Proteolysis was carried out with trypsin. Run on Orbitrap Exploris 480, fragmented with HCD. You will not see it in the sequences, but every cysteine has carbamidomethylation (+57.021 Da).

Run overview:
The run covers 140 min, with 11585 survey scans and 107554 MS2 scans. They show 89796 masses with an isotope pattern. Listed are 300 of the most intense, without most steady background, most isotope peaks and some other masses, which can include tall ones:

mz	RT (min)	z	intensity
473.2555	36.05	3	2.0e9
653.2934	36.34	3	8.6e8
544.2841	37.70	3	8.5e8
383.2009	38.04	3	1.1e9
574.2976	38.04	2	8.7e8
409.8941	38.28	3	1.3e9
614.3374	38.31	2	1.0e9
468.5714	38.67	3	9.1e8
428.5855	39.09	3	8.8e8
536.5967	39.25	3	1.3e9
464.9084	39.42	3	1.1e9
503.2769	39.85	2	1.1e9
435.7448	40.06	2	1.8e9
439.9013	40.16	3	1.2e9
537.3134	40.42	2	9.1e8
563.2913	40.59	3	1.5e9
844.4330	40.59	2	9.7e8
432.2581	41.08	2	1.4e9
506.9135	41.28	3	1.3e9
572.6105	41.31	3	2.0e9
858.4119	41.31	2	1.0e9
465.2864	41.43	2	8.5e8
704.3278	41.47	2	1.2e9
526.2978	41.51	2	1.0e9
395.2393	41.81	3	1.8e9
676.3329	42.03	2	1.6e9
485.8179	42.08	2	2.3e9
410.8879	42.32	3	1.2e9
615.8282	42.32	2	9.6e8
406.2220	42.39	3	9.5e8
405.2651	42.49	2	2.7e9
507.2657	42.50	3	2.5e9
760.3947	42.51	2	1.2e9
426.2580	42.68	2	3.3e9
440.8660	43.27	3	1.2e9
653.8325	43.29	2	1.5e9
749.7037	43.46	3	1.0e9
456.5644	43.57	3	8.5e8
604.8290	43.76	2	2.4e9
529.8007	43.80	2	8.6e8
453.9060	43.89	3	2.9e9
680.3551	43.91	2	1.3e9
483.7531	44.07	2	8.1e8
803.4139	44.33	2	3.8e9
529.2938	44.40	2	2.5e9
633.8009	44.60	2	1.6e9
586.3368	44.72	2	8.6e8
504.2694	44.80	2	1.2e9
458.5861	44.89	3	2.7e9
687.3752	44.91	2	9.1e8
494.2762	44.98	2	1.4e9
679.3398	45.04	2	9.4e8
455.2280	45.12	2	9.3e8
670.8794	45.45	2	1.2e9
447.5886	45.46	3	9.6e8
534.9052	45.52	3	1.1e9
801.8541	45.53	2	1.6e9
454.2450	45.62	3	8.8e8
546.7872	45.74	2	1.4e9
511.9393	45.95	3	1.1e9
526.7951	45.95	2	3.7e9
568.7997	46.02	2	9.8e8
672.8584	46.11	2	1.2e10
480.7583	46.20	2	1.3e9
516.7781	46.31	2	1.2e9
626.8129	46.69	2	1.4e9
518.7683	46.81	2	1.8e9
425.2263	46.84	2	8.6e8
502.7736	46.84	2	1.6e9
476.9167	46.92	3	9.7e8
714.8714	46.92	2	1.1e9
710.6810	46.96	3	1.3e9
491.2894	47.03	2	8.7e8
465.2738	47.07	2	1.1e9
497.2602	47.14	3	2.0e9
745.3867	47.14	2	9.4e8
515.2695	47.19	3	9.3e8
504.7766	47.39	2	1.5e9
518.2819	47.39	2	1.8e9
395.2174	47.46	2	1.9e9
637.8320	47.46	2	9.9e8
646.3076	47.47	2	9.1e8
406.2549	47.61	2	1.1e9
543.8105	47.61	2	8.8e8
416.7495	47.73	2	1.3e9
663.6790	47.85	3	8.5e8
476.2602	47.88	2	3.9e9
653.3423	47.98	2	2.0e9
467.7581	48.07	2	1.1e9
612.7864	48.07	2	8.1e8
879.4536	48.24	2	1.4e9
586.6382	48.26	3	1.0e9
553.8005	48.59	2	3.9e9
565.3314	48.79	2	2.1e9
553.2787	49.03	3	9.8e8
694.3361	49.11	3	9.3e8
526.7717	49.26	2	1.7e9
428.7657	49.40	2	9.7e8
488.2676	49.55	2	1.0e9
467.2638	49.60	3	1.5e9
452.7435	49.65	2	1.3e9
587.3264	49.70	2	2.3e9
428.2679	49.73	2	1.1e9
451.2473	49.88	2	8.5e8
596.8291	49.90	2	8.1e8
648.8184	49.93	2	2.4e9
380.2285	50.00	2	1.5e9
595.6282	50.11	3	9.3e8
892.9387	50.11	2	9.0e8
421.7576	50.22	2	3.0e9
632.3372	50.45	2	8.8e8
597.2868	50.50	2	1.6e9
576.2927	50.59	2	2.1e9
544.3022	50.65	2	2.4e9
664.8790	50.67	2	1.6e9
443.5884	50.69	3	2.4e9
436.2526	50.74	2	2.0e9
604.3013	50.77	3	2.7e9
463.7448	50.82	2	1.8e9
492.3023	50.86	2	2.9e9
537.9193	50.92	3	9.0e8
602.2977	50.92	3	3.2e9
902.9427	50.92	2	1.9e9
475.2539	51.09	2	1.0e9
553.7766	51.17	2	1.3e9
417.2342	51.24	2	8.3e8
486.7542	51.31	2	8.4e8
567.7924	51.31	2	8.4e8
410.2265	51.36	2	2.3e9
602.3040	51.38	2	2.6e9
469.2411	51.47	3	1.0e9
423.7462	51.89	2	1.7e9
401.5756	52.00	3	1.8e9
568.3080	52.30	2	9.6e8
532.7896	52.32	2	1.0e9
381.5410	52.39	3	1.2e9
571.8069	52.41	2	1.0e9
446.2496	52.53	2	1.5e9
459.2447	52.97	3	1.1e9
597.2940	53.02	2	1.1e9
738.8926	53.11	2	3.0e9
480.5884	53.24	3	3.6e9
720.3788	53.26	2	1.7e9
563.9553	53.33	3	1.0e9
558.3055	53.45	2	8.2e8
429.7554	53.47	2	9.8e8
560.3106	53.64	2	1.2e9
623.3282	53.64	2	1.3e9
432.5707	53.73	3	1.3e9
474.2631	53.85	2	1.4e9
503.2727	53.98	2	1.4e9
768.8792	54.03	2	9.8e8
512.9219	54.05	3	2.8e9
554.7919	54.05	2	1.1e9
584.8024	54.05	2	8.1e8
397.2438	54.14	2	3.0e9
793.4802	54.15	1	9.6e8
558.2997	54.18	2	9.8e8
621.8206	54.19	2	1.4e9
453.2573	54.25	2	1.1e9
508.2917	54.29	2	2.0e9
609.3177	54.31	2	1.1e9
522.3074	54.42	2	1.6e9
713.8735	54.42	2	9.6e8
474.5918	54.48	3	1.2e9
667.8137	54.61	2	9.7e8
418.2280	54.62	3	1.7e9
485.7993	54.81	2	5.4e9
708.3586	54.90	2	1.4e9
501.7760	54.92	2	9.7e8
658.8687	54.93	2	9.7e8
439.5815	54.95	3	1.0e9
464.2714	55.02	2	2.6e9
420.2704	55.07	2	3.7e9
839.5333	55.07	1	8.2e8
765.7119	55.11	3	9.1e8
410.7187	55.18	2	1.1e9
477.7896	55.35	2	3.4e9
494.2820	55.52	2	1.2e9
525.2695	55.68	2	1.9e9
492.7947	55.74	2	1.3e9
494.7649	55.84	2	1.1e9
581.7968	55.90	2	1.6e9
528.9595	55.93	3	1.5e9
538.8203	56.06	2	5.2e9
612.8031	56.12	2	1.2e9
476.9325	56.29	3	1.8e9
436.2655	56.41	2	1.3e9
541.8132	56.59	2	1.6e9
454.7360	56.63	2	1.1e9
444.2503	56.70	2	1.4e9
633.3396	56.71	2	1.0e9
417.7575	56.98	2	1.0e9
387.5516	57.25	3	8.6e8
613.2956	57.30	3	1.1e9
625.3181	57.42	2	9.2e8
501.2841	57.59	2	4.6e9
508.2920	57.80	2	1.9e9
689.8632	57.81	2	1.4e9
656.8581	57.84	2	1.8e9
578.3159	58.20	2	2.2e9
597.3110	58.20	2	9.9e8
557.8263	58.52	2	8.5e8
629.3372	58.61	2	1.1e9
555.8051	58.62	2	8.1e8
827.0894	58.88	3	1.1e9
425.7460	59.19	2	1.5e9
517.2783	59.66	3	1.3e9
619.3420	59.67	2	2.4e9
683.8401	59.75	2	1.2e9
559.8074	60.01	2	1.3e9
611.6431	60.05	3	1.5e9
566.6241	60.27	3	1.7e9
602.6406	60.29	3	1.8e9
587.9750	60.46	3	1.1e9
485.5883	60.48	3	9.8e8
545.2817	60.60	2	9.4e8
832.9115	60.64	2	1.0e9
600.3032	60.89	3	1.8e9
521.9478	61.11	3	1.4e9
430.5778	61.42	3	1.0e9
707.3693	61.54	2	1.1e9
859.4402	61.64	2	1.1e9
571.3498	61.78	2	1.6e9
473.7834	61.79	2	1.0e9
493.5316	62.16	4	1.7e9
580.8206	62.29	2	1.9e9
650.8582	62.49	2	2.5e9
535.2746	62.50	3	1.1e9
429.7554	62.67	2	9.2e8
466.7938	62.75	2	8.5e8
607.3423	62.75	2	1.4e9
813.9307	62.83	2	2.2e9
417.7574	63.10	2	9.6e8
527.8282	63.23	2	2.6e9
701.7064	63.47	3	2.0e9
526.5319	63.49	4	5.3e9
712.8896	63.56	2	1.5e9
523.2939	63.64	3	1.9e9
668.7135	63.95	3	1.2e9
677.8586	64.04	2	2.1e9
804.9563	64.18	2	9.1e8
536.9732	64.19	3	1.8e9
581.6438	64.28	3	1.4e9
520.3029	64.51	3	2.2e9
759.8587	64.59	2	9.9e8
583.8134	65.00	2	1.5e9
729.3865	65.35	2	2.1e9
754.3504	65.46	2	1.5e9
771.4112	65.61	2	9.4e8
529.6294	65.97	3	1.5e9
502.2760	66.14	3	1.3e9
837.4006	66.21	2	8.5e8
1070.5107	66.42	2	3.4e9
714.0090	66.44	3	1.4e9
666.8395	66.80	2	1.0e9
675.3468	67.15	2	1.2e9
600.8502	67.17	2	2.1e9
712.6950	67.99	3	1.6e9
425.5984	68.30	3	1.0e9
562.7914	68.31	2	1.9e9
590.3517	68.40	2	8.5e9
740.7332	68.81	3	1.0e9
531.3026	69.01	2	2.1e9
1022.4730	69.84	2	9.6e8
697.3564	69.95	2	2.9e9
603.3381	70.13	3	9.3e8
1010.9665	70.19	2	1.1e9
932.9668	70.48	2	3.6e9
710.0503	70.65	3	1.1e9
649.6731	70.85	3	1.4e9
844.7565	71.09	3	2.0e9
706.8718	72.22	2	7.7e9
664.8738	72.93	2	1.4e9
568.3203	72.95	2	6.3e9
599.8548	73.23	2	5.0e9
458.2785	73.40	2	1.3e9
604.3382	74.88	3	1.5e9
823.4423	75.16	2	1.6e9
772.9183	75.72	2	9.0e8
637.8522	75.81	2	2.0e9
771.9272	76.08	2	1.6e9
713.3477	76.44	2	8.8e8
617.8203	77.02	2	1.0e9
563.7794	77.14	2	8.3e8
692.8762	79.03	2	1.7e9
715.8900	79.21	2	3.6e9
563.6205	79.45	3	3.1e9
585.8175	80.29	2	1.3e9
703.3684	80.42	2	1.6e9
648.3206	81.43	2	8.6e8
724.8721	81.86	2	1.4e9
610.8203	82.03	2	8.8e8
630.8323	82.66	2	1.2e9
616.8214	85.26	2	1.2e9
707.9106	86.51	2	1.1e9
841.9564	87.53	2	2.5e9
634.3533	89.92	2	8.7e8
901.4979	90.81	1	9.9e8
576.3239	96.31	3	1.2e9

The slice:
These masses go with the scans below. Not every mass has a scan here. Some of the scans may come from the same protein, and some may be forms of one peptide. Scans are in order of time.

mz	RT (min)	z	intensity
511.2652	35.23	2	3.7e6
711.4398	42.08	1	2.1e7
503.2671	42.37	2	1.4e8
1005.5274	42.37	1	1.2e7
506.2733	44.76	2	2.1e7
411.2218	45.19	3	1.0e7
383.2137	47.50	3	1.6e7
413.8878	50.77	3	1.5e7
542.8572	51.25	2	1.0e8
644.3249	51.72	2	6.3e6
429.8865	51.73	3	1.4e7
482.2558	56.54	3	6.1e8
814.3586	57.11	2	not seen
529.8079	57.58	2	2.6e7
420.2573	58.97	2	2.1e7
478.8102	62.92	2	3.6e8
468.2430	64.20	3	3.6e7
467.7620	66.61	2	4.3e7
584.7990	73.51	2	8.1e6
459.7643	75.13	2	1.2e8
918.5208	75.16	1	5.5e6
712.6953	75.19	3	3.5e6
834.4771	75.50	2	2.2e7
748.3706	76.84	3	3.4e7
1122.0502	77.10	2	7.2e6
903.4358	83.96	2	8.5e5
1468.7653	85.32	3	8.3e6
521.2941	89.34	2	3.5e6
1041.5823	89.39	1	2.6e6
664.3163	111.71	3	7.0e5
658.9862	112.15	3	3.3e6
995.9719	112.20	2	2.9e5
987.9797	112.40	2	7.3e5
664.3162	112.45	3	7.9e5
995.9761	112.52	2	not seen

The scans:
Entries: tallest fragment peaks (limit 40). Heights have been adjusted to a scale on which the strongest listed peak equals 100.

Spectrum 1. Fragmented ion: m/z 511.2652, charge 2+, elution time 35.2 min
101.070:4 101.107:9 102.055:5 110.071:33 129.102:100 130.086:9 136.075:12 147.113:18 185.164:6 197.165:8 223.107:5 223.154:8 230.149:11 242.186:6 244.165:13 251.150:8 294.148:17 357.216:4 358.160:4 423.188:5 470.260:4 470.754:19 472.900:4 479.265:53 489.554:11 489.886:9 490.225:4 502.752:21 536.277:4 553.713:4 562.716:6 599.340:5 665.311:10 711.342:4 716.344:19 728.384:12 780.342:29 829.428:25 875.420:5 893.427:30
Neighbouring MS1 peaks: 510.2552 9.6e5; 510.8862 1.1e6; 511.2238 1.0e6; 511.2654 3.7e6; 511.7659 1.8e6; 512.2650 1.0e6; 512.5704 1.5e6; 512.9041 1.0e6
Peptide call: KLDEIEM(+15.99)K
Probability correct: 99%
Protein: Carbamoyl-phosphate synthase (Glutamine-hydrolyzing) large subunit (carB, A0AAQ0LNT8, Bacteroides intestinalis)
Marked peaks: y1 147.113, y2 294.148, y3 423.188, y4 536.277, y5 665.311, y6 780.342, y7 893.427, b2 242.186, b3 357.216, b5 599.340, b6 728.384, b7 875.420, y1-H2O 129.102, y1-NH3 130.086, y2-CH4SO 230.149, y6-CH4SO 716.344, y7-CH4SO 829.428, a1 101.107, prec-CH4SO 2+ 479.265, prec-NH3 2+ 502.752, int. LDE 358.160, Imm-E 102.055

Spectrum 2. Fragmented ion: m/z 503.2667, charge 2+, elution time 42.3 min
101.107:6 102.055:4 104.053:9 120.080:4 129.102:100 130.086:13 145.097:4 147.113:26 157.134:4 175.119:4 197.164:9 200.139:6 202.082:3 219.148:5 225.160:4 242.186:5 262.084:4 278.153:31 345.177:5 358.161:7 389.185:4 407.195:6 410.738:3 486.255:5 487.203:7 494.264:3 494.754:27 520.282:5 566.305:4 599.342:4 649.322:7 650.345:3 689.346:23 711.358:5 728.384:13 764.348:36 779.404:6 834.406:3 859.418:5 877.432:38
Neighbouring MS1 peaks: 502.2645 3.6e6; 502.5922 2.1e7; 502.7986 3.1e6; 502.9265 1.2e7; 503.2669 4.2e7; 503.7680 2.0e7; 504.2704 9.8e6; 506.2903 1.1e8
Against scan 1, this peptide measures about 16.00 Da lighter. The peaks in common include scan 1's b2, b5, b6 and y1. Shifted by that mass: scan 1's b7 to 859.418, y2 to 278.153, y3 to 407.195, y4 to 520.282, y5 to 649.322.
Peptide call: KLDEIEMK
Probability correct: 99%
Protein: Carbamoyl-phosphate synthase (Glutamine-hydrolyzing) large subunit (carB, A0AAQ0LNT8, Bacteroides intestinalis)
Marked peaks: y1 147.113, y2 278.153, y3 407.195, y4 520.282, y5 649.322, y6 764.348, y7 877.432, b2 242.186, b4 486.255, b5 599.342, b6 728.384, b7 859.418, y1-H2O 129.102, y1-NH3 130.086, y3-H2O 389.185, b2-NH3 225.160, b6-NH3 711.358, a1 101.107, prec-H2O 2+ 494.264, prec-NH3 2+ 494.754, int. LDE 358.161, int. DEIE 487.203, Imm-E 102.055, Imm-M 104.053

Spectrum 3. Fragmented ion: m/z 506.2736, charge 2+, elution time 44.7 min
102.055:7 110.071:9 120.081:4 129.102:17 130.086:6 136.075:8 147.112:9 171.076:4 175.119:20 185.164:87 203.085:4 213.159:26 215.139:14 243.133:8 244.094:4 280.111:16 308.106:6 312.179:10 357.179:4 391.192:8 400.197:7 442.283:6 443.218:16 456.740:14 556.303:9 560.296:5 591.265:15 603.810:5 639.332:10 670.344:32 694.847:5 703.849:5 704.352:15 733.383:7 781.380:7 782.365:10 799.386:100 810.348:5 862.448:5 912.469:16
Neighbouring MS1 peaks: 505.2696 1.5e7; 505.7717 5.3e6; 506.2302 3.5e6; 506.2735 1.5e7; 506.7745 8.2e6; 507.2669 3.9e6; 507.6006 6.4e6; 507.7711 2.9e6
Peptide call: VIENLMHR
Probability correct: 99%
Protein: Polyprenyl synthetase family protein (DWX27_19015, A0A3E4KZJ2, Bacteroides intestinalis)
Marked peaks: y1 175.119, y2 312.179, y3 443.218, y4 556.303, y5 670.344, y6 799.386, y6 2+ 400.197, y7 912.469, y7 2+ 456.740, b2 213.159, y6-H2O 781.380, y6-NH3 782.365, y6-H2O 2+ 391.192, a2 185.164, int. IE-CO 215.139, int. IE 243.133, int. EN 244.094, int. IEN 357.179, Imm-E 102.055, Imm-H 110.071

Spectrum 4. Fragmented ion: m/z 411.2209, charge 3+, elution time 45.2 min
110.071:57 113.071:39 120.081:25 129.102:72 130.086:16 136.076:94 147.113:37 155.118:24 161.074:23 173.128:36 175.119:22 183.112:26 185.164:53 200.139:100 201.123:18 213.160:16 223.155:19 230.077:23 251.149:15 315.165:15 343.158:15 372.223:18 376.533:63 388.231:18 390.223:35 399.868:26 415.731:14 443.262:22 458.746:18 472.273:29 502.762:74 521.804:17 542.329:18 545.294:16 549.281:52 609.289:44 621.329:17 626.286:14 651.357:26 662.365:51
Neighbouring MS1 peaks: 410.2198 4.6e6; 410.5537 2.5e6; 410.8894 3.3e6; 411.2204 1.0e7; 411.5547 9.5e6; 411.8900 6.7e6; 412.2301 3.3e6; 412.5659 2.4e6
Peptide call: NIGGDILCNKK
Probability correct: 99%
Protein: Polyprenyl synthetase family protein (DWX27_19015, A0A3E4KZJ2, Bacteroides intestinalis)
Marked peaks: y1 147.113, y4 549.281, y5 662.365, y6 2+ 388.231, y9 2+ 502.762, y1-H2O 129.102, y1-NH3 130.086, y3-NH3 372.223, a2 200.139, int. GGD 230.077

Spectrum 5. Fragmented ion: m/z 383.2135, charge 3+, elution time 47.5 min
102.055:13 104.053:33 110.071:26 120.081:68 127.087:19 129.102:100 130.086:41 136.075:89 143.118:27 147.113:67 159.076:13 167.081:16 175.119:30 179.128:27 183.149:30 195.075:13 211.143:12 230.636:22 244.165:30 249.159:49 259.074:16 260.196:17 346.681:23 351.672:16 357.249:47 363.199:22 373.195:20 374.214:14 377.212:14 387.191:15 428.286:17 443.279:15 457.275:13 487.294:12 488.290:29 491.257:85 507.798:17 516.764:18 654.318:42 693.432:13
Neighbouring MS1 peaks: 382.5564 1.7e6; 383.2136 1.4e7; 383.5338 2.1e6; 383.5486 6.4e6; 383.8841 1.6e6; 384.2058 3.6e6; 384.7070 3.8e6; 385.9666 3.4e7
Peptide call: VNELYTAIPK
Probability correct: 65%
Not ruled out: TAKSVVGMEPK via the M+1 peak (prob. 10%)
The fragments do not clearly separate these candidates.
Protein: Cyclic nucleotide-binding domain protein (BILFYP9_02122, A0A6N2UIS4, Bacteroides intestinalis), if the peptide is right
Marked peaks under the best match: y1 147.113, y2 244.165, y3 357.249, y3 2+ 179.128, y4 428.286, y1-H2O 129.102, y1-NH3 130.086, prec-H2O 3+ 377.212, Imm-E 102.055, Imm-Y 136.075

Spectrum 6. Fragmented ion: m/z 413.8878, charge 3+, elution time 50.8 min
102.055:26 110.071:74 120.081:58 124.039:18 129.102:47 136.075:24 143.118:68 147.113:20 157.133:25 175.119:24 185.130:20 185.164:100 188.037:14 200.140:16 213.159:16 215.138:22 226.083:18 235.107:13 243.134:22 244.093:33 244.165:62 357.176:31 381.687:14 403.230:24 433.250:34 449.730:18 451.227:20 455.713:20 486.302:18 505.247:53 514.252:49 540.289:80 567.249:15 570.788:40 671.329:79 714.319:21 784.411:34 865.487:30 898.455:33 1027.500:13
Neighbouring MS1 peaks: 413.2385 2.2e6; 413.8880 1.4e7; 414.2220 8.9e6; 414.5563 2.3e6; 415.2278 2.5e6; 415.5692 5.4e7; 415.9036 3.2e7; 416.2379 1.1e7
Compared with scan 3, this peptide measures about 228.11 Da heavier. The peaks in common include scan 3's b2. Shifted by that mass: scan 3's y1 to 403.230 (y3 here), y2 to 540.289 (y4 here), y3 to 671.329 (y5 here), y4 to 784.411 (y6 here), y5 to 898.455 (y7 here).
Peptide call: VIENLMHREV
Probability correct: 99%
Protein: Polyprenyl synthetase family protein (DWX27_19015, A0A3E4KZJ2, Bacteroides intestinalis)
Marked peaks: y3 403.230, y4 540.289, y5 671.329, y6 784.411, y7 898.455, y7 2+ 449.730, y8 1027.500, y8 2+ 514.252, y9 2+ 570.788, b2 213.159, y8-H2O 2+ 505.247, a2 185.164, int. IE-CO 215.138, int. EN-H2O 226.083, int. IE 243.134, int. EN 244.093, int. IEN 357.176, Imm-E 102.055, Imm-H 110.071

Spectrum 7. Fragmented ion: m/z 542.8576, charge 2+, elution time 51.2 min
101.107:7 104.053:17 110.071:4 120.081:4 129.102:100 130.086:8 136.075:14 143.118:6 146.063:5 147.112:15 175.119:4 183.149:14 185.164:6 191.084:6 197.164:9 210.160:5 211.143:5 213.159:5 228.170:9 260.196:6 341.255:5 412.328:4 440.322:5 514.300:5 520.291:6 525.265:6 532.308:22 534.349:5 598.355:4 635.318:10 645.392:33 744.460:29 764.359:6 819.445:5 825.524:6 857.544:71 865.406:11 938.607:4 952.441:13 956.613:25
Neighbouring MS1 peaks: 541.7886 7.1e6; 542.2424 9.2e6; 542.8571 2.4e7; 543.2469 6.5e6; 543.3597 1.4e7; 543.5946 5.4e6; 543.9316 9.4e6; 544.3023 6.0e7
Peptide call: KVLVLGSGALK
Probability correct: 75%
Not ruled out: KVIVLGSGALK (prob. 20%)
These differ only by I and L, which have the same mass.
Protein: Carbamoyl-phosphate synthase (Glutamine-hydrolyzing) large subunit (carB, A0AAQ0LNT8, Bacteroides intestinalis)
Marked peaks under the best match: y1 147.112, y2 260.196, y6 532.308, y7 645.392, y8 744.460, y9 857.544, y10 956.613, b2 228.170, b3 341.255, b4 440.322, b9 825.524, b10 938.607, y1-H2O 129.102, y1-NH3 130.086, y6-H2O 514.300, b2-H2O 210.160, b2-NH3 211.143, a1 101.107, a4 412.328, prec-NH3 2+ 534.349, int. VL-CO 185.164, int. VL 213.159
Probably co-isolated: MSTEDIMTR, charge 2, m/z 542.24; its peaks: y1 175.119, y4 520.291, y5 635.318, y6 764.359, y7 865.406, y8 952.441

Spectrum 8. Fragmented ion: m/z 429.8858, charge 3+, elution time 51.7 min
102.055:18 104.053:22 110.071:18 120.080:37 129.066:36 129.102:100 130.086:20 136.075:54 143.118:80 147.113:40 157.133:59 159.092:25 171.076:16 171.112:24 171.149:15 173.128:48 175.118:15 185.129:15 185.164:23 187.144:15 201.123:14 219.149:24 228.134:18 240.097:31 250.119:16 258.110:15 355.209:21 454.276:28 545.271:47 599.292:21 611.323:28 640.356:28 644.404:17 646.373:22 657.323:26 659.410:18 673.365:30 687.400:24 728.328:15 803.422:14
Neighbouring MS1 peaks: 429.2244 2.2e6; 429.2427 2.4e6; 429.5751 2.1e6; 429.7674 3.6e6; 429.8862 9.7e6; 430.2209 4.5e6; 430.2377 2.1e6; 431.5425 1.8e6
Peptide call: EQLNYWVHAK
Probability correct: 99%
Protein: Polyprenyl synthetase family protein (DWX27_19015, A0A3E4KZJ2, Bacteroides intestinalis)
Marked peaks: y1 147.113, y3 355.209, y4 454.276, y5 640.356, y6 803.422, b2 258.110, y1-H2O 129.102, y1-NH3 130.086, y2-NH3 201.123, b2-H2O 240.097, a1 102.055, Imm-H 110.071, Imm-Y 136.075, Imm-W 159.092

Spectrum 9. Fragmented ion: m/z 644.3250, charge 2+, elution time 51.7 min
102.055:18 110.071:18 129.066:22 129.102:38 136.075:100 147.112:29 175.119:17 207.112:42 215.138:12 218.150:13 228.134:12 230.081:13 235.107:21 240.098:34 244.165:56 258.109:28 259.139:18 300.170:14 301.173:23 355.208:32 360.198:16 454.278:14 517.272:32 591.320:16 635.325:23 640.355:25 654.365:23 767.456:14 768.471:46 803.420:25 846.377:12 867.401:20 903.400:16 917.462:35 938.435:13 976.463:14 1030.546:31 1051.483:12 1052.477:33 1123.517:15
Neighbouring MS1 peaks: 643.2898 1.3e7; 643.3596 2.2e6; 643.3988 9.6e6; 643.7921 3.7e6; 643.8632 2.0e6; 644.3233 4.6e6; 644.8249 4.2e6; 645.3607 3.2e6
The same neutral mass as scan 8, in a different charge state and at about the same time. Recurring here: scan 8's b2, y1, y3, y4, y5 and y6.
Peptide call: EQLNYWVHAK
Probability correct: 99%
Protein: Polyprenyl synthetase family protein (DWX27_19015, A0A3E4KZJ2, Bacteroides intestinalis)
Marked peaks: y1 147.112, y2 218.150, y3 355.208, y4 454.278, y5 640.355, y6 803.420, y7 917.462, y8 1030.546, b2 258.109, y1-H2O 129.102, b2-H2O 240.098, a1 102.055, prec-H2O 2+ 635.325, int. LN 228.134, Imm-H 110.071, Imm-Y 136.075

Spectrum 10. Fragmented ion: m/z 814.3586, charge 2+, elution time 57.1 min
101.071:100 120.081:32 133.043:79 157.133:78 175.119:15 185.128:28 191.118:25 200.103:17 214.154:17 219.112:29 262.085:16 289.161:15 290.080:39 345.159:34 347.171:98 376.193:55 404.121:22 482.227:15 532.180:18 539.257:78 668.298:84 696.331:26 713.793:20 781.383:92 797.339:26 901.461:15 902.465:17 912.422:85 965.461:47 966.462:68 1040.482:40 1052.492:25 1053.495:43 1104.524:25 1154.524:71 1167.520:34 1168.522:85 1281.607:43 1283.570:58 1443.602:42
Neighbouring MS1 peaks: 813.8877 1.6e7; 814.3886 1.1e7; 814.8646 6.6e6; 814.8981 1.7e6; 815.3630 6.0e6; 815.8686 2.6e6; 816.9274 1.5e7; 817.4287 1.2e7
Peptide call: AICENQMLEYSNR
Probability correct: 90%
Protein: Polyprenyl synthetase family protein (DWX27_19015, A0A3E4KZJ2, Bacteroides intestinalis)
Marked peaks: y1 175.119, y2 289.161, y3 376.193, y4 539.257, y5 668.298, y6 781.383, y7 912.422, y8 1040.482, y9 1154.524, y10 1283.570, y11 1443.602, b2 185.128, b3 345.159, y11-NH3 2+ 713.793, a2 157.133, int. CE-CO 262.085, int. CE 290.080, int. CEN 404.121, int. CENQ 532.180, Imm-Q 101.071, Imm-C(cam) 133.043
Probably co-isolated: FAQIDSPESGIM(+15.99)TSK, charge 2, m/z 813.89; its peaks: b2 219.112, b3 347.171, y4 482.227, y9 965.461, y10 1052.492, y11 1167.520

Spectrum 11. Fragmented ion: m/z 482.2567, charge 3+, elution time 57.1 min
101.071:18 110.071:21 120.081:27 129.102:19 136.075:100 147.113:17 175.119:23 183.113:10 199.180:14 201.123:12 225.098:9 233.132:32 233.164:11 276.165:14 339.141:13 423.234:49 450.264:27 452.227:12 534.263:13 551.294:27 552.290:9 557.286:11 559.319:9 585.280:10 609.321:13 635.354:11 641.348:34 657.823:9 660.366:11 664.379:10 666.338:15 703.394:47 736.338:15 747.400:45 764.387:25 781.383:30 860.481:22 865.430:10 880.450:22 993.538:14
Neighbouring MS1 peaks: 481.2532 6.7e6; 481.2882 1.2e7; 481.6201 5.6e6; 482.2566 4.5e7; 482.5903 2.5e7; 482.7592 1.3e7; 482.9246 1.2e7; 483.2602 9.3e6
Peptide call: INSHITDLQFTR
Probability correct: 99%
Protein: Polyprenyl synthetase family protein (DWX27_19015, A0A3E4KZJ2, Bacteroides intestinalis)
Marked peaks: y1 175.119, y2 276.165, y3 423.234, y4 551.294, y5 664.379, y7 880.450, y8 993.538, y10 2+ 609.321, y11 2+ 666.338, b4 452.227, b7 781.383, y4-NH3 534.263, y9-NH3 2+ 557.286, y11-NH3 2+ 657.823, int. NSH 339.141, Imm-Q 101.071, Imm-H 110.071, Imm-F 120.081
Probably co-isolated: YGINHISTGDVLR, charge 3, m/z 482.26; its peaks: y5 559.319, b5 585.280, y6 660.366, y7 747.400, y8 860.481

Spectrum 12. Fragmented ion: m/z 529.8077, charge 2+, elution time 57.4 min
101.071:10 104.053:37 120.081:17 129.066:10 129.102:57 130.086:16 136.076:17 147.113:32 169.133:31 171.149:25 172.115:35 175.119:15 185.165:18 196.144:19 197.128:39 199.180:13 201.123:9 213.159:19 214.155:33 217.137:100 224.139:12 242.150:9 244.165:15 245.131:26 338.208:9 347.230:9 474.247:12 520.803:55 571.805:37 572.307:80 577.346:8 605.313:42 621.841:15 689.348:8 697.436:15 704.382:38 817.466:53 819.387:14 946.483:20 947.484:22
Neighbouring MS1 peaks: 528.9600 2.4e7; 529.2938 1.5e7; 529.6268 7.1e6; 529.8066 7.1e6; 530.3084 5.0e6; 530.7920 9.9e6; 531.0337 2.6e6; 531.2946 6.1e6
Peptide call: QILVEESLK
Probability correct: 99%
Protein: Carbamoyl-phosphate synthase (Glutamine-hydrolyzing) large subunit (carB, A0AAQ0LNT8, Bacteroides intestinalis)
Marked peaks: y1 147.113, y3 347.230, y5 605.313, y6 704.382, y7 817.466, b2 242.150, y1-H2O 129.102, y1-NH3 130.086, b2-H2O 224.139, b3-NH3 338.208, a1 101.071, a2 214.155, prec-H2O 2+ 520.803

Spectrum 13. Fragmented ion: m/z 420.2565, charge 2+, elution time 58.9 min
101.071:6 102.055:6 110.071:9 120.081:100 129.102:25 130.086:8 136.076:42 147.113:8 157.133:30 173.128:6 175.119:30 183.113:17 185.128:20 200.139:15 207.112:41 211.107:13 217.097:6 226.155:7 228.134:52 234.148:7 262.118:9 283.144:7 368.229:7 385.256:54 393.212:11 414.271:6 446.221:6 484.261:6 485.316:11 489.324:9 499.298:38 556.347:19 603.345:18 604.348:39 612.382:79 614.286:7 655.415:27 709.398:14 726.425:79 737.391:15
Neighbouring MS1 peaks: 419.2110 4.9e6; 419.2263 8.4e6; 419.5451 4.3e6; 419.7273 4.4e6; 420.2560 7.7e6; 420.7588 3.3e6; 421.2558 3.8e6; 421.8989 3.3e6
Peptide call: INLNPLR
Probability correct: 99%
Protein: PorT family protein (DWZ95_21535, A0A415MXF6, Bacteroides intestinalis)
Marked peaks: y1 175.119, y3 385.256, y4 499.298, y5 612.382, y6 726.425, b2 228.134, y3-NH3 368.229, y6-NH3 709.398, b2-NH3 211.107, a2 200.139

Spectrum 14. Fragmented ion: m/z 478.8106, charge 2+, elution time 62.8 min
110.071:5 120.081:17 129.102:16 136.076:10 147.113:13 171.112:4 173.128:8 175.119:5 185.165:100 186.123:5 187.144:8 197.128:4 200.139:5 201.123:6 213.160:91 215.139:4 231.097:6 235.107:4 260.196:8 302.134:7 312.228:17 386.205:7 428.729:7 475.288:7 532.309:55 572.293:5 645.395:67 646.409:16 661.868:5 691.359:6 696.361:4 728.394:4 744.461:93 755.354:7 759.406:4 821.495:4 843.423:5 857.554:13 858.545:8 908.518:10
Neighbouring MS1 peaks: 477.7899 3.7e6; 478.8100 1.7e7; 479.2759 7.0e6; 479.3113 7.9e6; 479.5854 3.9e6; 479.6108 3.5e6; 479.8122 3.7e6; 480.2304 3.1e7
Peptide call: VLVLGSGALK
Probability correct: 75%
Not ruled out: VIVLGSGALK (prob. 20%)
These differ only by I and L, which have the same mass.
Protein: Carbamoyl-phosphate synthase (Glutamine-hydrolyzing) large subunit (carB, A0AAQ0LNT8, Bacteroides intestinalis)
Marked peaks under the best match: y1 147.113, y2 260.196, y5 475.288, y6 532.309, y7 645.395, y8 744.461, b2 213.160, b3 312.228, y1-H2O 129.102, a2 185.165, int. LG 171.112

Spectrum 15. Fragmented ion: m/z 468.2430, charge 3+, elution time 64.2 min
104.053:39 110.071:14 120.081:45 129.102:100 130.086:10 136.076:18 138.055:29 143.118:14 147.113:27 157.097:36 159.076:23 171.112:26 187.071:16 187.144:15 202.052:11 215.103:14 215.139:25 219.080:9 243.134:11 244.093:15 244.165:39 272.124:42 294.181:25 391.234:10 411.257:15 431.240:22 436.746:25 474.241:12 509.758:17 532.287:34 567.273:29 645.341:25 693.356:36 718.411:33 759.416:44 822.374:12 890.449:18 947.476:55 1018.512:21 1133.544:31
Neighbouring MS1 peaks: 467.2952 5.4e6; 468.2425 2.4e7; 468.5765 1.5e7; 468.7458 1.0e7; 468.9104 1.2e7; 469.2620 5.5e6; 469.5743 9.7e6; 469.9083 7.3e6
Peptide call: IGVDAGMNLTHFK
Probability correct: 99%
Protein: PorT family protein (DWZ95_21535, A0A415MXF6, Bacteroides intestinalis)
Marked peaks: y1 147.113, y2 294.181, y3 431.240, y4 532.287, y6 759.416, y7 890.449, y8 947.476, y8 2+ 474.241, y9 1018.512, y9 2+ 509.758, y10 1133.544, y10 2+ 567.273, b2 171.112, y1-H2O 129.102, y1-NH3 130.086, a2 143.118, int. GV 157.097, int. DA-CO 159.076, int. DA 187.071, int. LT-CO 187.144, int. VD 215.103, int. LT 215.139, int. DAG 244.093, int. GVD 272.124, Imm-M 104.053, Imm-H 110.071, Imm-F 120.081

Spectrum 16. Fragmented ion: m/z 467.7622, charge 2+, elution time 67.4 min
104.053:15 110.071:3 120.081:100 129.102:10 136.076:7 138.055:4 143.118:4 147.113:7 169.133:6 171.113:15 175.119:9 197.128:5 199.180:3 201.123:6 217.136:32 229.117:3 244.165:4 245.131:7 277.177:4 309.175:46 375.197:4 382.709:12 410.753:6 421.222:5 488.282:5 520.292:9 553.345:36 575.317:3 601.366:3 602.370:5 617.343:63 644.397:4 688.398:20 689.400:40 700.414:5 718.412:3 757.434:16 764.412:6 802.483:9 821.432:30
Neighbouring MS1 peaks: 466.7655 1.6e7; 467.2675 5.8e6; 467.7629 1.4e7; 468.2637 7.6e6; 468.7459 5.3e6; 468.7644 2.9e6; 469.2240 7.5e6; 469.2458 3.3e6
Peptide call: IGFPVM(+15.99)VR
Probability correct: 99%
Protein: Carbamoyl-phosphate synthase (Glutamine-hydrolyzing) large subunit (carB, A0AAQ0LNT8, Bacteroides intestinalis)
Marked peaks: y1 175.119, y3 421.222, y4 520.292, y5 617.343, y5 2+ 309.175, y6 764.412, y6 2+ 382.709, y7 821.432, b2 171.113, y5-CH4SO 553.345, y5-CH4SO 2+ 277.177, y6-CH4SO 700.414, y7-CH4SO 757.434, a2 143.118, int. PV-CO 169.133, int. PV 197.128, Imm-M 104.053, Imm-F 120.081
Probably co-isolated: MLSLLAER, charge 2, m/z 466.76; its peaks: b2 245.131, y3 375.197, y4 488.282, y5 601.366, y6 688.398

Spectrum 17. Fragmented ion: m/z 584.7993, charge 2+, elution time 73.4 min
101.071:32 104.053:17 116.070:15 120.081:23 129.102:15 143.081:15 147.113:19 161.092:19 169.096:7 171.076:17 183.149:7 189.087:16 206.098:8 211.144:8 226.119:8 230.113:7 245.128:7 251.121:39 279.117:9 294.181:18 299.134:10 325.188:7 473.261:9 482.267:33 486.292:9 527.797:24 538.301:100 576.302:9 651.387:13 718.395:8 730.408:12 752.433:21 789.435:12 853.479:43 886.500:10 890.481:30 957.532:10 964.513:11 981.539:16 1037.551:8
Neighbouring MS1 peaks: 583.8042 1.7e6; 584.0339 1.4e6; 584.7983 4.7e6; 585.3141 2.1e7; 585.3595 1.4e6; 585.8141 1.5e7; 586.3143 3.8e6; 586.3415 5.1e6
Peptide call: MFTASELLEK
Probability correct: 99%
Protein: Polyprenyl synthetase family protein (DWX27_19015, A0A3E4KZJ2, Bacteroides intestinalis)
Marked peaks: y1 147.113, y6 718.395, y7 789.435, y8 890.481, y9 1037.551, b2 279.117, y1-H2O 129.102, a2 251.121, Imm-M 104.053, Imm-F 120.081
Probably co-isolated: STQTTIPFFK, charge 2, m/z 585.31; its peaks: b2 189.087, y2 294.181, y4 538.301, y5 651.387, y6 752.433, y7 853.479, y8 981.539

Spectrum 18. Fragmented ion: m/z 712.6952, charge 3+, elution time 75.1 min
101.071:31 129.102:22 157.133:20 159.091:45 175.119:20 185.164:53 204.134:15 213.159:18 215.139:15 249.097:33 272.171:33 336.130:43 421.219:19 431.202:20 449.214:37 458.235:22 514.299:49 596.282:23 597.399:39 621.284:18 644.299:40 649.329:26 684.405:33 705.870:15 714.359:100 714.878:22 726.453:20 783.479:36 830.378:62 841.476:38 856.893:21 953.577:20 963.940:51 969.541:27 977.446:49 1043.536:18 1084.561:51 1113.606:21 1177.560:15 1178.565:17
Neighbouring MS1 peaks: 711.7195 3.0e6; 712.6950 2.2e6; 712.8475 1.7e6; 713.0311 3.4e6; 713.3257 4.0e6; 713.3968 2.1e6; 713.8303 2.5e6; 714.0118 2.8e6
Peptide call: unassigned

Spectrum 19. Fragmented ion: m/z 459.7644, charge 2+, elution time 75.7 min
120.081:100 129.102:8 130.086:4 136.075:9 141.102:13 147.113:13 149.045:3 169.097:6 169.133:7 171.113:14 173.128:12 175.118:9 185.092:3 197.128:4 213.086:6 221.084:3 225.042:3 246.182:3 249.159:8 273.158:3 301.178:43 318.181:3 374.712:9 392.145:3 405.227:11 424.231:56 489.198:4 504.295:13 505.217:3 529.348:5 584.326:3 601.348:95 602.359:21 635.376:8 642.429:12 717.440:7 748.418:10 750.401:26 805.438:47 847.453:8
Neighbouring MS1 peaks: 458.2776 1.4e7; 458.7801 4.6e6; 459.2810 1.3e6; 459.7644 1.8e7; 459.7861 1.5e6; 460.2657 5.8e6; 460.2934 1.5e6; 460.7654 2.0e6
Against scan 16, this peptide measures about 16.00 Da lighter. Recurring here: that scan's b2 and y1. Moved by the same mass, divided by the ion's charge: that scan's y3 to 405.227, y4 to 504.295, y5 to 601.348, y5 2+ to 301.178, y6 to 748.418.
Peptide call: IGFPVMVR
Probability correct: 99%
Protein: Carbamoyl-phosphate synthase (Glutamine-hydrolyzing) large subunit (carB, A0AAQ0LNT8, Bacteroides intestinalis)
Marked peaks: y1 175.118, y3 405.227, y4 504.295, y5 601.348, y5 2+ 301.178, y6 748.418, y6 2+ 374.712, y7 805.438, b2 171.113, b3 318.181, y5-NH3 584.326, int. PV-CO 169.133, int. PV 197.128, Imm-F 120.081

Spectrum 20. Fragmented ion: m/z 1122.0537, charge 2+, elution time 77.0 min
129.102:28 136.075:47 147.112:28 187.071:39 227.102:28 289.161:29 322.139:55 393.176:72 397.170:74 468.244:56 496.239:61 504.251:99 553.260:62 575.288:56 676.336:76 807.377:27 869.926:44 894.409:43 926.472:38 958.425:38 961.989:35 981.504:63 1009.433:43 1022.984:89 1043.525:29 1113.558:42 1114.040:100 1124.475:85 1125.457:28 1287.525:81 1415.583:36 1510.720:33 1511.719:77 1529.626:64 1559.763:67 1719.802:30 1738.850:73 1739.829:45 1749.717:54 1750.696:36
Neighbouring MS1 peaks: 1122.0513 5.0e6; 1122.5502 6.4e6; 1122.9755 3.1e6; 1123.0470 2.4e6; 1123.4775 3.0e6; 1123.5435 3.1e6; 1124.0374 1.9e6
Peptide call: SAYALGGLGSGICQDKEEFLK
Probability correct: 60%
Protein: Carbamoyl-phosphate synthase (Glutamine-hydrolyzing) large subunit (carB, A0AAQ0LNT8, Bacteroides intestinalis), if the peptide is right
Marked peaks: y1 147.112, y13 1510.720, b3 322.139, b4 393.176, y1-H2O 129.102, prec-NH3 2+ 1113.558, Imm-Y 136.075

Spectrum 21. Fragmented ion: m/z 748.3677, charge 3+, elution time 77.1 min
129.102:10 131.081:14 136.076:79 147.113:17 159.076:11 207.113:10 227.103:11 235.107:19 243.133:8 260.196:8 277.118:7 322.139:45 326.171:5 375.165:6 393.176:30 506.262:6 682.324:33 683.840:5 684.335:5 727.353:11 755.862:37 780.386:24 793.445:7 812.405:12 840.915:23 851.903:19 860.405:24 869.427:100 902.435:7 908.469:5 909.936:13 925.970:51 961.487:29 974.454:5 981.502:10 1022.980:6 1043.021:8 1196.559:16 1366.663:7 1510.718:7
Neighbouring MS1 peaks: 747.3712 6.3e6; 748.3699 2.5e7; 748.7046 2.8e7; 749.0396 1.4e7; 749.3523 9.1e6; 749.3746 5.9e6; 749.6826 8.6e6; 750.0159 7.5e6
Peptide call: SAYALGGLGSGICQDKEEFLK
Probability correct: 99%
Protein: Carbamoyl-phosphate synthase (Glutamine-hydrolyzing) large subunit (carB, A0AAQ0LNT8, Bacteroides intestinalis)
Marked peaks: y1 147.113, y2 260.196, y6 793.445, y7 908.469, y9 1196.559, y11 1366.663, y11 2+ 683.840, y12 2+ 727.353, y13 1510.718, y13 2+ 755.862, y14 2+ 812.405, y15 2+ 840.915, y16 2+ 869.427, y17 2+ 925.970, y18 2+ 961.487, y19 2+ 1043.021, b2 159.076, b3 322.139, b4 393.176, b5 506.262, y1-H2O 129.102, b4-H2O 375.165, a2 131.081, int. AY-CO 207.113, int. AY 235.107, int. EF 277.118, Imm-Y 136.076

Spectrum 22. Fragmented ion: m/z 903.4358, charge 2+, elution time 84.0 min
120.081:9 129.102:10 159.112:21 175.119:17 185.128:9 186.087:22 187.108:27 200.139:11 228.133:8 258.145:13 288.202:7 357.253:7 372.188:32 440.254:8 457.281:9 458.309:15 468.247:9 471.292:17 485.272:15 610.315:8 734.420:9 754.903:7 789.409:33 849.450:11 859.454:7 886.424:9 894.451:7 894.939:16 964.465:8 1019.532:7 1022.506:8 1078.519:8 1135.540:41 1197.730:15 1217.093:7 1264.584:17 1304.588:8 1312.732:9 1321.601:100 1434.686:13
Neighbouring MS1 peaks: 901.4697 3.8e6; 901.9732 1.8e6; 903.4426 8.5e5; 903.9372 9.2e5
Peptide call: SVANIGEGNDDFEGLIR
Probability correct: 99%
Protein: Tetratricopeptide repeat protein (HMPREF2531_01712, A0A139LKZ7, Bacteroides intestinalis)
Marked peaks: y1 175.119, y2 288.202, y4 458.309, y6 734.420, y7 849.450, y8 964.465, y9 1078.519, y10 1135.540, y11 1264.584, y12 1321.601, y13 1434.686, b2 187.108, b3 258.145, b4 372.188, b5 485.272, b5-NH3 468.247, a2 159.112, a5 457.281, int. AN 186.087, int. NI-CO 200.139, int. NI 228.133, Imm-F 120.081

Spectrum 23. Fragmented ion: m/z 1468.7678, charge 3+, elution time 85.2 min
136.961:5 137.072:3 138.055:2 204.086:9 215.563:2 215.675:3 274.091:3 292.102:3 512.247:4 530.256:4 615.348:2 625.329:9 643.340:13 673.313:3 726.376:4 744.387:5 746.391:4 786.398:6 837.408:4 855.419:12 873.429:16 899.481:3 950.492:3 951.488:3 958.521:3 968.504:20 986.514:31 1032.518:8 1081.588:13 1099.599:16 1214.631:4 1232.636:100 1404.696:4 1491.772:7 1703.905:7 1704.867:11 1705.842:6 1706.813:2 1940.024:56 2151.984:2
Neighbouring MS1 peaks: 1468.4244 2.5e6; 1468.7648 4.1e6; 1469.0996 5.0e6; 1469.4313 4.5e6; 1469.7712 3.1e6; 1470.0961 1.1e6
Peptide call: unidentified

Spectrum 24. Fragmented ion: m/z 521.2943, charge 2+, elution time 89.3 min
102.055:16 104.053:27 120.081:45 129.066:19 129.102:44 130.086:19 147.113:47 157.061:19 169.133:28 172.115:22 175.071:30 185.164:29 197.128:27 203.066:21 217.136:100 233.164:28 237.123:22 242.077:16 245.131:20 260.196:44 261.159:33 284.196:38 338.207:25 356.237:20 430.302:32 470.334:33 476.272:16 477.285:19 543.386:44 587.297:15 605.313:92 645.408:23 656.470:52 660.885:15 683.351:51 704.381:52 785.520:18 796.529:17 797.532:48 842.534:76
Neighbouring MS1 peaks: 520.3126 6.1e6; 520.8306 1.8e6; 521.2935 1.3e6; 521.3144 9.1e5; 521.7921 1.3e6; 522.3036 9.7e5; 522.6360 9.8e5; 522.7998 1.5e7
Against scan 12, this peptide measures about 17.03 Da lighter. The peaks in common include that scan's y1, y5 and y6.
Peptide call: (-17.03)-QILVEESLK
Probability correct: 99%
Protein: Carbamoyl-phosphate synthase (Glutamine-hydrolyzing) large subunit (carB, A0AAQ0LNT8, Bacteroides intestinalis)
Marked peaks: y1 147.113, y2 260.196, y4 476.272, y5 605.313, y6 704.381, b3 338.207, y1-H2O 129.102, y1-NH3 130.086, y5-H2O 587.297, a2 197.128, Imm-E 102.055

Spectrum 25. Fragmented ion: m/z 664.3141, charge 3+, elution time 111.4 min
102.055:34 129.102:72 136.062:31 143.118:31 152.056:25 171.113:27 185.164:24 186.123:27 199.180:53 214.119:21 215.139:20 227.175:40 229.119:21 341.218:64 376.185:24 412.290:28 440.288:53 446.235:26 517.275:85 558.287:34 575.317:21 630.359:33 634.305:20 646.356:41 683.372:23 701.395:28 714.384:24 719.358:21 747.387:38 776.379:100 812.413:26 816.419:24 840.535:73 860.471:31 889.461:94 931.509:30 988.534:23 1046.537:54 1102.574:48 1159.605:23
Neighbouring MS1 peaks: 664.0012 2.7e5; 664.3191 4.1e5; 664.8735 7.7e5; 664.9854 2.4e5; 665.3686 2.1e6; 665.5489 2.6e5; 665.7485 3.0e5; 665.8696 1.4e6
Peptide call: TPVSQAVESM(+15.99)EDAIAAAER
Probability correct: 90%
Protein: Carbamoyl-phosphate synthase (Glutamine-hydrolyzing) large subunit (carB, A0AAQ0LNT8, Bacteroides intestinalis)
Marked peaks: y4 446.235, y5 517.275, y6 630.359, y7 701.395, y8 816.419, b7 683.372, b8 812.413, a2 171.113, Imm-E 102.055
Probably co-isolated: IINVLGSDGKLAE, charge 2, m/z 664.87; its peaks: b2 227.175, b3 341.218, b4 440.288, y7 719.358, y8 776.379, y9 889.461, y10 988.534, y11 1102.574

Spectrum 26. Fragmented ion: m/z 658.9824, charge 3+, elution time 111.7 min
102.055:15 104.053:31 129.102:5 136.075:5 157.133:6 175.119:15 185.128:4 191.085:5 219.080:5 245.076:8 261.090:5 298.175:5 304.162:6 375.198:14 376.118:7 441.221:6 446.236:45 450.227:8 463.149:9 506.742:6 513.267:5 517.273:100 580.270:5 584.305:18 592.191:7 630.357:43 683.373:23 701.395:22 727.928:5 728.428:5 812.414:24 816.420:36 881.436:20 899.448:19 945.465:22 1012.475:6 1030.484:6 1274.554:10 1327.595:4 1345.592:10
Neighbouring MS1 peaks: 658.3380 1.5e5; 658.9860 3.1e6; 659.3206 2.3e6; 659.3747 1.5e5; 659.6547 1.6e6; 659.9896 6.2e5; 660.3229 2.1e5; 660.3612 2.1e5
Compared with scan 25, the neutral mass is about 16.00 Da lighter. The peaks in common include that scan's b7, b8, y4, y5, y6, y7 and y8.
Peptide call: TPVSQAVESMEDAIAAAER
Probability correct: 98%
Protein: Carbamoyl-phosphate synthase (Glutamine-hydrolyzing) large subunit (carB, A0AAQ0LNT8, Bacteroides intestinalis)
Marked peaks: y1 175.119, y2 304.162, y3 375.198, y4 446.236, y5 517.273, y6 630.357, y7 701.395, y8 816.420, y9 945.465, b3 298.175, b5 513.267, b6 584.305, b7 683.373, b8 812.414, b9 899.448, b10 1030.484, b12 1274.554, b13 1345.592, b9-H2O 881.436, b10-H2O 1012.475, b13-H2O 1327.595, int. AI-CO 157.133, int. AI 185.128, int. SM-CO 191.085, int. SM 219.080, int. ED 245.076, int. ME 261.090, int. MED 376.118, int. SMED 463.149, Imm-E 102.055, Imm-M 104.053

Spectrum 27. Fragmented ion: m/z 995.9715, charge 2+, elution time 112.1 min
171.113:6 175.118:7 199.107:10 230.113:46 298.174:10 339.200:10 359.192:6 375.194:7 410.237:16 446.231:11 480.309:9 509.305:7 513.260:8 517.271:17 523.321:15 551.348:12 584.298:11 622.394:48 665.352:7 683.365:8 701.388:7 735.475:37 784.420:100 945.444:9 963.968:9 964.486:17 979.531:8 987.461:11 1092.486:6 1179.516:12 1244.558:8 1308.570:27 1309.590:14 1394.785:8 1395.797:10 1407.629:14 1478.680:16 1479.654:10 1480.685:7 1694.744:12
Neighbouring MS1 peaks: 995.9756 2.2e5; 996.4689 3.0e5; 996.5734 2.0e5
Same neutral mass as scan 25, at another charge. Shared peaks include scan 25's b7, y4, y5 and y7.
Peptide call: TPVSQAVESM(+15.99)EDAIAAAER
Probability correct: 99%
Protein: Carbamoyl-phosphate synthase (Glutamine-hydrolyzing) large subunit (carB, A0AAQ0LNT8, Bacteroides intestinalis)
Marked peaks: y1 175.118, y3 375.194, y4 446.231, y5 517.271, y7 701.388, y10 1092.486, y11 1179.516, y12 1308.570, y13 1407.629, y14 1478.680, y18 2+ 945.444, b2 199.107, b3 298.174, b5 513.260, b6 584.298, b7 683.365, y12-CH4SO 1244.558, b7-H2O 665.352, a2 171.113, prec-CH4SO 2+ 963.968, prec-NH3 2+ 987.461

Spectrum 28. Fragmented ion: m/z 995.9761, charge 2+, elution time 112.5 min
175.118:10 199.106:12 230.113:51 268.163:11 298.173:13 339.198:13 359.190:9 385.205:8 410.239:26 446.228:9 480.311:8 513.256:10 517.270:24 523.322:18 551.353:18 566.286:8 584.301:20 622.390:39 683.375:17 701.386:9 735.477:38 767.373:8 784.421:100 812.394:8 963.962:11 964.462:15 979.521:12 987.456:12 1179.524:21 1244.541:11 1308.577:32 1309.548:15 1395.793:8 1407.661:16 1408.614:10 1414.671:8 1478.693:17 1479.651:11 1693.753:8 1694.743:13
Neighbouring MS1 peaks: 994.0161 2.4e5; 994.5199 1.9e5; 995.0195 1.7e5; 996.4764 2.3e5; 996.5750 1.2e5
Same precursor as scan 27 and at about the same time. The peaks in common include that scan's b7, y1, y4, y5, y7, y11, y12 and y14.
Peptide call: TPVSQAVESM(+15.99)EDAIAAAER
Probability correct: 99%
Protein: Carbamoyl-phosphate synthase (Glutamine-hydrolyzing) large subunit (carB, A0AAQ0LNT8, Bacteroides intestinalis)
Marked peaks: y1 175.118, y4 446.228, y5 517.270, y7 701.386, y11 1179.524, y12 1308.577, y13 1407.661, y14 1478.693, y16 1693.753, b2 199.106, b3 298.173, b4 385.205, b5 513.256, b6 584.301, b7 683.375, b8 812.394, y14-CH4SO 1414.671, b6-H2O 566.286, prec-CH4SO 2+ 963.962, prec-NH3 2+ 987.456, prec-CH4SO 2+ isotope 964.462, y16 isotope 1694.743

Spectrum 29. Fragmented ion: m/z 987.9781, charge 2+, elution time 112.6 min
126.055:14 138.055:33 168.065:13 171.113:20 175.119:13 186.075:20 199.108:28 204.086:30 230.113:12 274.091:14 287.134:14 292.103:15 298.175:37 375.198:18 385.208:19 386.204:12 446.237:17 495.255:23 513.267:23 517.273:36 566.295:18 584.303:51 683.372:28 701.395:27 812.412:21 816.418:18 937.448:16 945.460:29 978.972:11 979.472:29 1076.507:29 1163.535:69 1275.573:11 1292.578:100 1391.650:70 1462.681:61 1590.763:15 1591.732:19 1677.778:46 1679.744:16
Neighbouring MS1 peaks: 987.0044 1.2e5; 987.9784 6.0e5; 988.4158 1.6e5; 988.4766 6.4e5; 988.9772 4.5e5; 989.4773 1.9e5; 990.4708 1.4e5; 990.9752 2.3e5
Same neutral mass as scan 26, in a different charge state. Recurring here: scan 26's b8, y1, y3, y4, y5, y7, y8 and y9.
Peptide call: TPVSQAVESMEDAIAAAER
Probability correct: 99%
Protein: Carbamoyl-phosphate synthase (Glutamine-hydrolyzing) large subunit (carB, A0AAQ0LNT8, Bacteroides intestinalis)
Marked peaks: y1 175.119, y3 375.198, y4 446.237, y5 517.273, y7 701.395, y8 816.418, y9 945.460, y10 1076.507, y11 1163.535, y12 1292.578, y13 1391.650, y14 1462.681, y16 1677.778, y18 2+ 937.448, b2 199.108, b3 298.175, b4 385.208, b5 513.267, b6 584.303, b7 683.372, b8 812.412, y2-NH3 287.134, b5-H2O 495.255, b6-H2O 566.295, a2 171.113, prec-H2O 2+ 978.972, prec-NH3 2+ 979.472, int. VSQA 386.204

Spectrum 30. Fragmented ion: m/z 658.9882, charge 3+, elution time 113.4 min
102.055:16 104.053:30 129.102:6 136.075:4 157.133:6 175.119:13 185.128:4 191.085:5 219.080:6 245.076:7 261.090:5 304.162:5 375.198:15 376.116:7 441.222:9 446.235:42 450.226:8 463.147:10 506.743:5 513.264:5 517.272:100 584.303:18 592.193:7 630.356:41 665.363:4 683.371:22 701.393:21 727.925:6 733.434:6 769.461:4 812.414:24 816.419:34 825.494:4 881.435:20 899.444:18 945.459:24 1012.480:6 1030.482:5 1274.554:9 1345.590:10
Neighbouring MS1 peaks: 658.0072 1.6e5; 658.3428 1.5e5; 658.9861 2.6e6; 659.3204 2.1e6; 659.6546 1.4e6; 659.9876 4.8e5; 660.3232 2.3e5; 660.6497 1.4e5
The same neutral mass as scan 29, in a different charge state. Shared peaks include scan 29's b8, y1, y3, y4, y5, y7, y8 and y9.
Peptide call: TPVSQAVESMEDAIAAAER
Probability correct: 98%
Protein: Carbamoyl-phosphate synthase (Glutamine-hydrolyzing) large subunit (carB, A0AAQ0LNT8, Bacteroides intestinalis)
Marked peaks: y1 175.119, y2 304.162, y3 375.198, y4 446.235, y5 517.272, y6 630.356, y7 701.393, y8 816.419, y9 945.459, b5 513.264, b6 584.303, b7 683.371, b8 812.414, b9 899.444, b10 1030.482, b12 1274.554, b13 1345.590, b7-H2O 665.363, b9-H2O 881.435, b10-H2O 1012.480, int. AI-CO 157.133, int. AI 185.128, int. SM-CO 191.085, int. SM 219.080, int. ED 245.076, int. ME 261.090, int. MED 376.116, int. SMED 463.147, Imm-E 102.055, Imm-M 104.053

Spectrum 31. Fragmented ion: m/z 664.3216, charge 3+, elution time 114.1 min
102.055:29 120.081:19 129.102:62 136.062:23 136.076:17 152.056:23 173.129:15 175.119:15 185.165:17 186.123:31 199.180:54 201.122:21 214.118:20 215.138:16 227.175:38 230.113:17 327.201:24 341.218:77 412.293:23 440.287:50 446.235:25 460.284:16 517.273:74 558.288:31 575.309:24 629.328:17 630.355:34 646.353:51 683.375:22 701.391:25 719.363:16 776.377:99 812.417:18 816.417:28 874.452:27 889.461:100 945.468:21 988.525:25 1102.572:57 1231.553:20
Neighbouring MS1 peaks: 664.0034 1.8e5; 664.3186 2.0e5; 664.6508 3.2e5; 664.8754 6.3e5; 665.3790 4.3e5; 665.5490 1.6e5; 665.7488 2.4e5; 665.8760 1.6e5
Same neutral mass as scan 28, at another charge, but 2 min later. Recurring here: that scan's b7, y1, y4, y5 and y7.
Peptide call: TPVSQAVESM(+15.99)EDAIAAAER
Probability correct: 90%
Protein: Carbamoyl-phosphate synthase (Glutamine-hydrolyzing) large subunit (carB, A0AAQ0LNT8, Bacteroides intestinalis)
Marked peaks: y1 175.119, y4 446.235, y5 517.273, y6 630.355, y7 701.391, y8 816.417, y9 945.468, b7 683.375, b8 812.417, Imm-E 102.055
Probably co-isolated: IINVLGSDGKLAE, charge 2, m/z 664.88; its peaks: b2 227.175, b3 341.218, b4 440.287, y8 776.377, y9 889.461, y10 988.525, y11 1102.572

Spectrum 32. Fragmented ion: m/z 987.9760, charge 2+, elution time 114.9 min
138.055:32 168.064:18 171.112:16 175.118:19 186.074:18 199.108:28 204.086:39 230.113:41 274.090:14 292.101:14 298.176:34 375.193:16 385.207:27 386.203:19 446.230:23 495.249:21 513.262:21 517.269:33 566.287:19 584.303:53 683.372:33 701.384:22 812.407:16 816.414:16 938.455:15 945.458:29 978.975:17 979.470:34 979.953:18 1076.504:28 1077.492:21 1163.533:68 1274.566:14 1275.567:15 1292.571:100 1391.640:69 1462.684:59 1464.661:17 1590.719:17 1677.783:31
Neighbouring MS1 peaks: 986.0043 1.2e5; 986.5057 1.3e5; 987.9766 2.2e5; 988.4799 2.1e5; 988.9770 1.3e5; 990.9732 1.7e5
Same precursor as scan 29, but 2 min later. Shared peaks include that scan's y8, y9, y10, y11, y12, y13, y14 and y16.
Peptide call: TPVSQAVESMEDAIAAAER
Probability correct: 99%
Protein: Carbamoyl-phosphate synthase (Glutamine-hydrolyzing) large subunit (carB, A0AAQ0LNT8, Bacteroides intestinalis)
Marked peaks: y1 175.118, y3 375.193, y4 446.230, y5 517.269, y7 701.384, y8 816.414, y9 945.458, y10 1076.504, y11 1163.533, y12 1292.571, y13 1391.640, y14 1462.684, y15 1590.719, y16 1677.783, b2 199.108, b3 298.176, b4 385.207, b5 513.262, b6 584.303, b7 683.372, b8 812.407, b12 1274.566, y12-NH3 1275.567, b5-H2O 495.249, b6-H2O 566.287, a2 171.112, prec-H2O 2+ 978.975, prec-NH3 2+ 979.470, int. VSQA 386.203

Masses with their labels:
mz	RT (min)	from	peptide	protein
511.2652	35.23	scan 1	KLDEIEM(+15.99)K	carB
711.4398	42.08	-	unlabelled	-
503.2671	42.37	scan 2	KLDEIEMK	carB
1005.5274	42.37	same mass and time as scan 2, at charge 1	KLDEIEMK	carB
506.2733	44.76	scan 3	VIENLMHR	Polyprenyl synthetase family protein (A0A3E4KZJ2)
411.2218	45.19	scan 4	NIGGDILCNKK	Polyprenyl synthetase family protein (A0A3E4KZJ2)
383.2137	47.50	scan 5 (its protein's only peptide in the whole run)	VNELYTAIPK (uncertain)	Cyclic nucleotide-binding domain protein (A0A6N2UIS4), if the peptide is right (rests on one peptide)
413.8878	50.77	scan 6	VIENLMHREV	Polyprenyl synthetase family protein (A0A3E4KZJ2)
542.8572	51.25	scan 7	KVLVLGSGALK (I or L uncertain)	carB
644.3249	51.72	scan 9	EQLNYWVHAK	Polyprenyl synthetase family protein (A0A3E4KZJ2)
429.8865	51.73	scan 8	EQLNYWVHAK	Polyprenyl synthetase family protein (A0A3E4KZJ2)
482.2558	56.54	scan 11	INSHITDLQFTR	Polyprenyl synthetase family protein (A0A3E4KZJ2)
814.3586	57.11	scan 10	AICENQMLEYSNR	Polyprenyl synthetase family protein (A0A3E4KZJ2)
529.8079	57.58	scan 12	QILVEESLK	carB
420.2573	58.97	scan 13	INLNPLR	PorT family protein (A0A415MXF6)
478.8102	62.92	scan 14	VLVLGSGALK (I or L uncertain)	carB
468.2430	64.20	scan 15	IGVDAGMNLTHFK	PorT family protein (A0A415MXF6)
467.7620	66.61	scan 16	IGFPVM(+15.99)VR	carB
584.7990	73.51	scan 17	MFTASELLEK	Polyprenyl synthetase family protein (A0A3E4KZJ2)
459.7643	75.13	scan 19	IGFPVMVR	carB
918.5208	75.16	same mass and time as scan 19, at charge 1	IGFPVMVR	carB
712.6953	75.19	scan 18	unlabelled	-
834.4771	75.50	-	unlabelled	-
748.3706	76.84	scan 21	SAYALGGLGSGICQDKEEFLK	carB
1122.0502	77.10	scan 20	SAYALGGLGSGICQDKEEFLK (uncertain)	carB, if the peptide is right
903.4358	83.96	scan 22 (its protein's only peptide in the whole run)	SVANIGEGNDDFEGLIR	Tetratricopeptide repeat protein (A0A139LKZ7) (rests on one peptide)
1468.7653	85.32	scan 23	unlabelled	-
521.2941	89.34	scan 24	(-17.03)-QILVEESLK	carB
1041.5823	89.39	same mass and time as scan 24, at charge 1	(-17.03)-QILVEESLK	carB
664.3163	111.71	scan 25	TPVSQAVESM(+15.99)EDAIAAAER	carB
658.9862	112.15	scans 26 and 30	TPVSQAVESMEDAIAAAER	carB
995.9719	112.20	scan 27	TPVSQAVESM(+15.99)EDAIAAAER	carB
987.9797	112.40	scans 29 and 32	TPVSQAVESMEDAIAAAER	carB
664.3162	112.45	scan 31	TPVSQAVESM(+15.99)EDAIAAAER	carB
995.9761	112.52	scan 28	TPVSQAVESM(+15.99)EDAIAAAER	carB

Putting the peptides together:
- Scans 1, 2, 7, 12, 14, 16, 19, 21, 24, 25, 26, 27, 28, 29, 30, 31 and 32: 7 peptides of Carbamoyl-phosphate synthase (Glutamine-hydrolyzing) large subunit (carB, A0AAQ0LNT8, Bacteroides intestinalis). These scans cover residues 7-17, 133-188 and 199-207 of its 1072 residues. Scan 20 may belong here too.
- Scans 3, 4, 6, 8, 9, 10, 11 and 17: 7 peptides of Polyprenyl synthetase family protein (DWX27_19015, A0A3E4KZJ2, Bacteroides intestinalis). These scans cover residues 1-22, 224-234, 251-260, 282-294 and 315-324 of its 324 residues.
- Scans 13 and 15: 2 peptides of PorT family protein (DWZ95_21535, A0A415MXF6, Bacteroides intestinalis). These scans cover residues 24-36 and 175-181 of its 231 residues.